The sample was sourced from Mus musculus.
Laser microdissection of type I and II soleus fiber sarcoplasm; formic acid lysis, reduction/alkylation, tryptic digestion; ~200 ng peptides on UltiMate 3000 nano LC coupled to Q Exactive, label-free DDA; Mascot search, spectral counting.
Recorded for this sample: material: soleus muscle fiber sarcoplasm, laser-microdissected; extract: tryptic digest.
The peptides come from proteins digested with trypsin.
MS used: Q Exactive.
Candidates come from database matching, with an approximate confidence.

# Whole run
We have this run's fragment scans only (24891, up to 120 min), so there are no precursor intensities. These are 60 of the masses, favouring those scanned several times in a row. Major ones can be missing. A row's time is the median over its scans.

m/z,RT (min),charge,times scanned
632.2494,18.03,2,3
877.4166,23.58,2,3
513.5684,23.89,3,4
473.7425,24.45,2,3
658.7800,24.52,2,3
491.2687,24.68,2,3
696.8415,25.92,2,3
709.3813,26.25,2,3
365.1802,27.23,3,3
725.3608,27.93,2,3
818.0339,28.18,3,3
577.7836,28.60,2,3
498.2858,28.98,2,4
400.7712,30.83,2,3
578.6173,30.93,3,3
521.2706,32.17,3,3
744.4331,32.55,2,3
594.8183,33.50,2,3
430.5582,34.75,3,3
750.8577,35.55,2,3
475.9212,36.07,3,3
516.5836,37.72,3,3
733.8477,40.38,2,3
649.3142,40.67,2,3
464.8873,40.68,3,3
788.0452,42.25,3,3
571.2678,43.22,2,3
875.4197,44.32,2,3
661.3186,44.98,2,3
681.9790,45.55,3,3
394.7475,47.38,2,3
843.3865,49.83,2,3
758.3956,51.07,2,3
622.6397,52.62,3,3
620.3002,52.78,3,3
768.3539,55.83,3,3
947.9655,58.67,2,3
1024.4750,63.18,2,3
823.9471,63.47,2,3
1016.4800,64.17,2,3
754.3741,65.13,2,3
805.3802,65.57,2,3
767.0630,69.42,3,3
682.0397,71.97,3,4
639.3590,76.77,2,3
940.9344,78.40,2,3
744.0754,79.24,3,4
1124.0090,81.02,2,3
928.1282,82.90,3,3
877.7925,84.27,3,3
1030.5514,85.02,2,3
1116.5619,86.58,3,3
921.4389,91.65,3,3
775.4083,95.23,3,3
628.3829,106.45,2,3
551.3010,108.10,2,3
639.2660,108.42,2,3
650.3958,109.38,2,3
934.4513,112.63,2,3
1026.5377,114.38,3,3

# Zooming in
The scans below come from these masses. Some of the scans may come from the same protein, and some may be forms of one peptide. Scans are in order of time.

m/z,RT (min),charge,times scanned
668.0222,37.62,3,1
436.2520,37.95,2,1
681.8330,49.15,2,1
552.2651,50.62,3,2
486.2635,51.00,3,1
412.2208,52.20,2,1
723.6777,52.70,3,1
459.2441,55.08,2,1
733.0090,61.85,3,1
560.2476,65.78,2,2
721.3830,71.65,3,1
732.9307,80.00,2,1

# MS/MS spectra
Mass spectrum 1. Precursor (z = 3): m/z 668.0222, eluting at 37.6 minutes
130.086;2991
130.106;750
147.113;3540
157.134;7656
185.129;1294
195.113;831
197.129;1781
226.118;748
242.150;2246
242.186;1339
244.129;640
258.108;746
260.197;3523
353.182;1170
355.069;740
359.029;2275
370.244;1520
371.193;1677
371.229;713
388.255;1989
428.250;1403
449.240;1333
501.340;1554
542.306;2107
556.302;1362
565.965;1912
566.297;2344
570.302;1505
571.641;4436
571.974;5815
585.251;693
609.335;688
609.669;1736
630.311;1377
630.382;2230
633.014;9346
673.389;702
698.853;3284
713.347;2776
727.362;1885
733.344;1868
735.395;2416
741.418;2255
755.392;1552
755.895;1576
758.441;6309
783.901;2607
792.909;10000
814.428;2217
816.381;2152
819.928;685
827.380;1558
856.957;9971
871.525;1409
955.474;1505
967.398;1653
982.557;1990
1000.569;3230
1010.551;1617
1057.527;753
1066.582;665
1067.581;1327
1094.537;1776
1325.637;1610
Likeliest peptide: ALKDEEKM[Carbamidomethyl]ELQEIQLK
Probability correct: 0.50
Runners-up: [Carbamidomethyl]-ALKDEEKMELQEIQLK (0.05); ALKDEE[Carbamidomethyl]KMELQEIQLK (0.05); ALKDE[Carbamidomethyl]EKMELQEIQLK (0.05); another sequence or form (0.35)
Fragment matches (best match):
y1-NH3+: 130.09
y1+: 147.11
a2+: 157.13
b2+: 185.13
y2-H2O+: 242.19
y2+: 260.20
int. ELQ-H2O: 353.18
y3-H2O+: 370.24
int. ELQ: 371.19
y3-NH3+: 371.23
y3+: 388.26
b4+: 428.25
y4+: 501.34
y5+: 630.38
y6-NH3+: 741.42
y6+: 758.44
b7+: 814.43
y7+: 871.53
y8-H2O+: 982.56
y8+: 1000.57

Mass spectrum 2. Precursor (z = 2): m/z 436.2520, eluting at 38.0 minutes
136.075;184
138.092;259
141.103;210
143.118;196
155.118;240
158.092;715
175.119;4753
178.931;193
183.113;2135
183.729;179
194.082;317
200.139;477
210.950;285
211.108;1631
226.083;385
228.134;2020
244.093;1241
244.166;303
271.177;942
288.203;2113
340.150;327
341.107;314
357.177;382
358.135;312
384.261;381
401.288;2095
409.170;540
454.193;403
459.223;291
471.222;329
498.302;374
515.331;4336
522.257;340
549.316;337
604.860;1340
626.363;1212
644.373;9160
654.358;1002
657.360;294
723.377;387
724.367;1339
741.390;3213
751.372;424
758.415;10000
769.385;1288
Likeliest peptide: LNENLLR
Probability correct: 0.99
Runners-up: n/a
Fragment matches:
y1-NH3+: 158.09
y1+: 175.12
a2+: 200.14
b2-NH3+: 211.11
int. NE-H2O: 226.08
b2+: 228.13
int. NE: 244.09
y2-NH3+: 271.18
y2+: 288.20
b3-NH3+: 340.15
b3+: 357.18
int. NEN: 358.14
y3-NH3+: 384.26
y3+: 401.29
b4-NH3+: 454.19
b4+: 471.22
y4-NH3+: 498.30
y4+: 515.33
y5-H2O+: 626.36
y5+: 644.37
y6-NH3+: 741.39
y6+: 758.42

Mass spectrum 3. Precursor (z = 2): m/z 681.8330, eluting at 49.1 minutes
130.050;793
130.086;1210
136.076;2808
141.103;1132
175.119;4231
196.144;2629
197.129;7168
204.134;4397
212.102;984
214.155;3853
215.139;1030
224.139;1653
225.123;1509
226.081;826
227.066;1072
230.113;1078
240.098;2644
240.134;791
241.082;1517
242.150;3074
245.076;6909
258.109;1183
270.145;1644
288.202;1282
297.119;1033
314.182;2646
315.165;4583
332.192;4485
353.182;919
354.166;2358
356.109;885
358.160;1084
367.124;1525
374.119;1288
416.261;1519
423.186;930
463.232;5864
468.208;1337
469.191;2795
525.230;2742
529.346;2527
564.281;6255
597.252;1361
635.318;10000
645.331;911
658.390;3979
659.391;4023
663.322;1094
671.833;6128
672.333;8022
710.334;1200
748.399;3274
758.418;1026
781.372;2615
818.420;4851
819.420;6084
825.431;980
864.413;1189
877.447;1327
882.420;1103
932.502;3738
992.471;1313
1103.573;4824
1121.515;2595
Likeliest peptide: none found

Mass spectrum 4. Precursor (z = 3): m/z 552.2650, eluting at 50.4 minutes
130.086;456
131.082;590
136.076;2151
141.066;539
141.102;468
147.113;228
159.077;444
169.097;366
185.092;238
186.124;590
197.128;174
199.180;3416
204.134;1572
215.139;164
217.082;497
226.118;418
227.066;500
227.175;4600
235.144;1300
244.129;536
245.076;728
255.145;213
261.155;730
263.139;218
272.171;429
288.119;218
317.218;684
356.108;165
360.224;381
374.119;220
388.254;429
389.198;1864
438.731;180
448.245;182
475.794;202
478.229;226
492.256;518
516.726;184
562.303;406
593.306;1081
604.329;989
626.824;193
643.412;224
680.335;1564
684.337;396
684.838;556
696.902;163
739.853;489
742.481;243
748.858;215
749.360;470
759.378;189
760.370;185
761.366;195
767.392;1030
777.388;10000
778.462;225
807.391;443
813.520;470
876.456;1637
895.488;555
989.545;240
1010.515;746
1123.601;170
Likeliest peptide: no reliable match

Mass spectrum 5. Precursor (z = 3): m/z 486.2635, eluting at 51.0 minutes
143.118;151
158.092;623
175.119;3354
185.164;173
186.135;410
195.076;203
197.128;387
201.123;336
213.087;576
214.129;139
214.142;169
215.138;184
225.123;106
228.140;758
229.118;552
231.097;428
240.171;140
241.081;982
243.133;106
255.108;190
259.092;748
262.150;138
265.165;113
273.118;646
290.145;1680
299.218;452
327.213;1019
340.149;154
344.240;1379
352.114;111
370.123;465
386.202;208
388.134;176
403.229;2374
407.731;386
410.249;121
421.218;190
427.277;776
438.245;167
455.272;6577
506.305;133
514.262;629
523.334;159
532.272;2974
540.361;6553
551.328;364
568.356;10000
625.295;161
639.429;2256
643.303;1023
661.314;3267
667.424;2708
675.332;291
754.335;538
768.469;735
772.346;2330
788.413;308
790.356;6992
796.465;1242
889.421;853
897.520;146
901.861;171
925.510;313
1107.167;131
Likeliest peptide: [Carbamidomethyl]-RIQLVEEELDR
Probability correct: 0.90
Runners-up: n/a
Fragment matches:
y1-NH3+: 158.09
y1+: 175.12
a1+: 186.14
int. VE-CO: 201.12
b1+: 214.13
int. EL-CO: 215.14
int. EL-H2O: 225.12
b3++: 228.14
int. VE: 229.12
int. EE-CO: 231.10
int. EE-H2O: 241.08
int. EL: 243.13
int. EE: 259.09
y2-NH3+: 273.12
y2+: 290.15
a2+: 299.22
b2+: 327.21
int. EEE-H2O: 370.12
y3-NH3+: 386.20
int. EEE: 388.13
y3+: 403.23
a3+: 427.28
b3-NH3+: 438.25
b3+: 455.27
y4-H2O+: 514.26
y4+: 532.27
a4+: 540.36
b4-NH3+: 551.33
b4+: 568.36
a5+: 639.43
y5-H2O+: 643.30
y5+: 661.31
b5+: 667.42
a6+: 768.47
y6-H2O+: 772.35
y6+: 790.36
b6+: 796.47
y7+: 889.42
b7+: 925.51

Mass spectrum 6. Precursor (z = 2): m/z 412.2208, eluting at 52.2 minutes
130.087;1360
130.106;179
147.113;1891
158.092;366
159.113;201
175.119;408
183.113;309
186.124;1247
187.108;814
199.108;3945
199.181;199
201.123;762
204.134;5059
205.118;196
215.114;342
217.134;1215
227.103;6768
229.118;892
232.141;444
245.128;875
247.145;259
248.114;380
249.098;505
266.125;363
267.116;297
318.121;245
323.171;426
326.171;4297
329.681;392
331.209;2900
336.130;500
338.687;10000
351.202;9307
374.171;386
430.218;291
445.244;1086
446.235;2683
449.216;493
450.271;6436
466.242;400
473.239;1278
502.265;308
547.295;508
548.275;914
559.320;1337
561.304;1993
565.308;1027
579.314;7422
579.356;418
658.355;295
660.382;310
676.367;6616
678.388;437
Likeliest peptide: FPEVFGK
Probability correct: 0.99
Runners-up: n/a
Fragment matches:
y1-NH3+: 130.09
y1+: 147.11
y2-H2O+: 186.12
y2-NH3+: 187.11
int. PE-CO: 199.11
int. EV-CO: 201.12
y2+: 204.13
a2+: 217.13
int. PE: 227.10
int. EV: 229.12
b2+: 245.13
int. VF: 247.15
int. PEV: 326.17
y6-H2O++: 329.68
y6++: 338.69
y3+: 351.20
b3+: 374.17
a4+: 445.24
y4+: 450.27
b4+: 473.24
y5-H2O+: 561.30
y5+: 579.31
y6-H2O+: 658.36
y6+: 676.37

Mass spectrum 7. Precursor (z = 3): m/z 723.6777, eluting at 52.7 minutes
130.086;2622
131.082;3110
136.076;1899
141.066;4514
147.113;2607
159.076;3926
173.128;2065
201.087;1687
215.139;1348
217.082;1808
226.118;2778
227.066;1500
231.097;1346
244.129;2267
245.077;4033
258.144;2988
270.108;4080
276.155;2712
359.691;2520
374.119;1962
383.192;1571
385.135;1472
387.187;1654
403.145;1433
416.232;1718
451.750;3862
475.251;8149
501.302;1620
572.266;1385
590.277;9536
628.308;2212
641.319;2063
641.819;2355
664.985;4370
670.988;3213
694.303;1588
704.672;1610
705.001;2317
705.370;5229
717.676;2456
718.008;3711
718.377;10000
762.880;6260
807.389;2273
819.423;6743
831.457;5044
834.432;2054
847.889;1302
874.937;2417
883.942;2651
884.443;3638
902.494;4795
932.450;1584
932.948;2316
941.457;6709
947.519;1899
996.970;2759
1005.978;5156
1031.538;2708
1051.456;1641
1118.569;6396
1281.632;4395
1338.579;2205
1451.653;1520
Likeliest peptide: GTEDELDKYSEALKDAQEK
Probability correct: 0.99
Runners-up: n/a
Fragment matches:
y1-NH3+: 130.09
a2+: 131.08
Imm-Y: 136.08
b2-H2O+: 141.07
y1+: 147.11
b2+: 159.08
int. EA: 201.09
int. SE: 217.08
int. ED-H2O: 227.07
int. TE: 231.10
int. DK: 244.13
int. ED: 245.08
y2-H2O+: 258.14
b3-H2O+: 270.11
y2+: 276.16
y6++: 359.69
int. EDE: 374.12
b4-H2O+: 385.14
y3-NH3+: 387.19
b4+: 403.15
y7++: 416.23
y8++: 451.75
y4+: 475.25
y5-H2O+: 572.27
y5+: 590.28
y11++: 641.32
y11++ isotope: 641.82
y17+++: 670.99
y18+++: 704.67
y18+++ isotope: 705.00
y12++: 705.37
p-H2O+++: 717.68
p-NH3+++: 718.01
y6+: 718.38
y13++: 762.88
y14++: 819.42
y7+: 831.46
b15++: 847.89
y15-H2O++: 874.94
y15++: 883.94
y15++ isotope: 884.44
y8+: 902.49
y16-H2O++: 932.45
y16-NH3++: 932.95
y16++: 941.46
y17-H2O++: 996.97
y17++: 1005.98
y9+: 1031.54
b9+: 1051.46
y10+: 1118.57
y11+: 1281.63
b12+: 1338.58
b13+: 1451.65

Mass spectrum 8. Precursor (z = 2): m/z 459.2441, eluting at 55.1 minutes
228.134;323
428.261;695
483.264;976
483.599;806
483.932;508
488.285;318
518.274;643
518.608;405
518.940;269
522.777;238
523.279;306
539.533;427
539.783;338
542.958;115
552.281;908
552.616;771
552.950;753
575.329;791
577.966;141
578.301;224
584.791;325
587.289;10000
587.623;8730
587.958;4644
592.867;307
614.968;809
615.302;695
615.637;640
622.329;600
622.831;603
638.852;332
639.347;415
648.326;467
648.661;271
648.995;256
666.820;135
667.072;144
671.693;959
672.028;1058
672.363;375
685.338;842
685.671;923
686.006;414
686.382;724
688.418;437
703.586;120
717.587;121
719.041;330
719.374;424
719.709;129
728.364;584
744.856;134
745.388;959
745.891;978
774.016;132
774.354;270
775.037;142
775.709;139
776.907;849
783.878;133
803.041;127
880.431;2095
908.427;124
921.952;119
Likeliest peptide: no reliable match
Part of the spectrum fits: AGVIFPVGR (2+), giving b3+ 228.13, y4+ 428.26, b5+ 488.29, y5+ 575.33, y6+ 688.42

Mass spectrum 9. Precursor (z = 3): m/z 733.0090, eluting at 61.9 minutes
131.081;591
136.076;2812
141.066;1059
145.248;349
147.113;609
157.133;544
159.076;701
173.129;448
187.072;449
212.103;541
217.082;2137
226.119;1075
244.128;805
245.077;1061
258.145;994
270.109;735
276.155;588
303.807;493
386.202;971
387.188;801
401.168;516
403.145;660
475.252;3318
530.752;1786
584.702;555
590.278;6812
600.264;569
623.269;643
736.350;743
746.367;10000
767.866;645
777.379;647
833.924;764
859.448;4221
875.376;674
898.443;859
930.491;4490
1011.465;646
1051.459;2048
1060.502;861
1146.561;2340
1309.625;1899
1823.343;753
Against scan 7, this peptide measures about 27.99 Da heavier. The peaks in common include scan 7's b2+, b4+, b9+, y1+, y2+, y4+ and y5+. Shifted by that mass: that scan's y6+ to 746.37, y7+ to 859.45, y8+ to 930.49, y10+ to 1146.56, y11+ to 1309.63.
Likeliest peptide: GTEDELDKYSEALK[Formyl]DAQEK
Probability correct: 0.90
Runners-up: n/a
Fragment matches:
a2+: 131.08
Imm-Y: 136.08
b2-H2O+: 141.07
y1+: 147.11
b2+: 159.08
int. DA: 187.07
int. SE: 217.08
int. DK: 244.13
int. ED: 245.08
y2-H2O+: 258.15
b3-H2O+: 270.11
y2+: 276.16
y3-H2O+: 386.20
y3-NH3+: 387.19
b4+: 403.15
y4+: 475.25
y5+: 590.28
y6+: 746.37
y13-H2O++: 767.87
y7+: 859.45
y8+: 930.49
y17-NH3++: 1011.47
b9+: 1051.46
y10+: 1146.56
y11+: 1309.63

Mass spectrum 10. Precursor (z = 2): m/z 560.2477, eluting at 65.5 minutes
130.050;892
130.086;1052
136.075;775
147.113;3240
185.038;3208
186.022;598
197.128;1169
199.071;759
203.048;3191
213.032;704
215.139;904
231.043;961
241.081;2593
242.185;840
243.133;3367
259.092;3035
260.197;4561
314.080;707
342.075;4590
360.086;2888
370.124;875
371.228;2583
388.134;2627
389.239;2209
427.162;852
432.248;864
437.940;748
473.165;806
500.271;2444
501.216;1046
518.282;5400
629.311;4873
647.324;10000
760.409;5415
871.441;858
Likeliest peptide: C[Pyro-carbamidomethyl]SELEEELK
Probability correct: 0.75
Runners-up: another sequence or form (0.25)
Fragment matches:
y1-NH3+: 130.09
y1+: 147.11
a2+: 203.05
b2-H2O+: 213.03
int. EL-CO: 215.14
b2+: 231.04
int. EE-H2O: 241.08
y2-H2O+: 242.19
int. EL: 243.13
int. EE: 259.09
y2+: 260.20
b3-H2O+: 342.08
b3+: 360.09
int. EEE-H2O: 370.12
y3-H2O+: 371.23
int. EEE: 388.13
y3+: 389.24
b4+: 473.17
y4-H2O+: 500.27
int. ELEE: 501.22
y4+: 518.28
y5-H2O+: 629.31
y5+: 647.32
y6+: 760.41
y7-H2O+: 871.44

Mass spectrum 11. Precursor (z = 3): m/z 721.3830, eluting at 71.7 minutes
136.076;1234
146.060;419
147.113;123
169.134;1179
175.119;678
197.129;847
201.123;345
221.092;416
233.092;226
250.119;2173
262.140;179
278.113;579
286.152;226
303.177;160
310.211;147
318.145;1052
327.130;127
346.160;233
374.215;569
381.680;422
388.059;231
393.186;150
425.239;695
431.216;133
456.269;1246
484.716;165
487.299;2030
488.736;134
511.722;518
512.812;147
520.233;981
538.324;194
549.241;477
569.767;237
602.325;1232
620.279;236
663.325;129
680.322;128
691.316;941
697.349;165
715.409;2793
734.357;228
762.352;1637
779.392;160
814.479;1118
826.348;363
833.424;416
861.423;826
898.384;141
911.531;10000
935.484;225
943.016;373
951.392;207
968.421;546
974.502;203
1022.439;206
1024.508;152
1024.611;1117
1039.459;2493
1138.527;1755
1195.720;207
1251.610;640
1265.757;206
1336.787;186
Likeliest peptide: NYPEGHQAAAVLPVLDLAQR
Probability correct: 0.99
Runners-up: n/a
Fragment matches:
Imm-Y: 136.08
int. PV-CO: 169.13
y1+: 175.12
int. PV: 197.13
a2+: 250.12
b2+: 278.11
y2-NH3+: 286.15
y2+: 303.18
int. VLP: 310.21
y3+: 374.22
int. PVLD: 425.24
y8++: 456.27
b9++: 484.72
y4+: 487.30
b10-NH3++: 511.72
y9++: 512.81
b10++: 520.23
int. PVLDL: 538.32
int. PEGHQ: 549.24
b11++: 569.77
y5+: 602.33
int. PEGHQA: 620.28
y6+: 715.41
y7+: 814.48
b7+: 826.35
y8+: 911.53
y18++: 943.02
b9-NH3+: 951.39
b9+: 968.42
b10-NH3+: 1022.44
y9+: 1024.61
b10+: 1039.46
b11+: 1138.53
b12+: 1251.61
y12+: 1265.76
y13+: 1336.79

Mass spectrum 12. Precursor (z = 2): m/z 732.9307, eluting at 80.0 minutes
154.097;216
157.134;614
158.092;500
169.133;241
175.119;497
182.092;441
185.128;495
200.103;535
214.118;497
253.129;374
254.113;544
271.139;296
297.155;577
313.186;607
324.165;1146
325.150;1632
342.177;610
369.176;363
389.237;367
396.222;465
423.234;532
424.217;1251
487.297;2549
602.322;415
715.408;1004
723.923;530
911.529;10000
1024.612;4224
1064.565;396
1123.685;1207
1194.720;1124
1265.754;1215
Compared with scan 11, the neutral mass is about 697.28 Da lighter. Shared peaks include scan 11's y1+, y4+, y5+, y6+, y8+, y9+ and y12+. Moved by the same mass: scan 11's b9+ to 271.14 (b3+ here), b10+ to 342.18 (b4+ here).
Likeliest peptide: QAAAVLPVLDLAQR
Probability correct: 0.99
Runners-up: n/a
Fragment matches:
int. LA-CO: 157.13
y1-NH3+: 158.09
y1+: 175.12
b2-H2O+: 182.09
int. LA: 185.13
b2+: 200.10
int. AAA: 214.12
b3-H2O+: 253.13
b3-NH3+: 254.11
b3+: 271.14
int. LAQ: 313.19
b4-H2O+: 324.17
b4-NH3+: 325.15
b4+: 342.18
b5-H2O+: 423.23
b5-NH3+: 424.22
y4+: 487.30
y5+: 602.32
y6+: 715.41
p-H2O++: 723.92
y8+: 911.53
y9+: 1024.61
y10+: 1123.69
y11+: 1194.72
y12+: 1265.75

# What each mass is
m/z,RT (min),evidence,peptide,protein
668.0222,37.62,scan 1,ALKDEEKM[Carbamidomethyl]ELQEIQLK (only a guess),"Tpm3, if the peptide is right"
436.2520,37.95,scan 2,LNENLLR,"CSN1S1 of Bos taurus, a contaminant"
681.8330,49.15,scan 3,unknown,-
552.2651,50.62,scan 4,unknown,-
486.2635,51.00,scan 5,[Carbamidomethyl]-RIQLVEEELDR,Tpm3 (or a close relative)
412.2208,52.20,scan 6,FPEVFGK,"CSN1S1 of Bos taurus, a contaminant"
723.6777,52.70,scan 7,GTEDELDKYSEALKDAQEK,Tpm3 (or a close relative)
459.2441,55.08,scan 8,unknown,-
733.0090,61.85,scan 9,GTEDELDKYSEALK[Formyl]DAQEK,Tpm3 (or a close relative)
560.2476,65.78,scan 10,C[Pyro-carbamidomethyl]SELEEELK (uncertain),"Tpm3, if the peptide is right"
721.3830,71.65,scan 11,NYPEGHQAAAVLPVLDLAQR,Ndufv2
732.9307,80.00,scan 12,QAAAVLPVLDLAQR,Ndufv2

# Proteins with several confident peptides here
- Scans 2 and 6: 2 peptides of Alpha-S1-casein (CSN1S1, P02662, Bos taurus), a common contaminant. These scans cover residues 31-37 and 43-49 of its 214 residues.
- Scans 5, 7 and 9: 2 peptides of Tropomyosin alpha-3 chain (Tpm3, P21107). These scans cover residues 53-71 and 92-102 of its 285 residues. Each could also come from a close relative. Scans 1 and 10 may belong here too.
- Scans 11 and 12: 2 peptides of NADH dehydrogenase [ubiquinone] flavoprotein 2, mitochondrial (Ndufv2, Q9D6J6). These scans cover residues 68-87 of its 248 residues.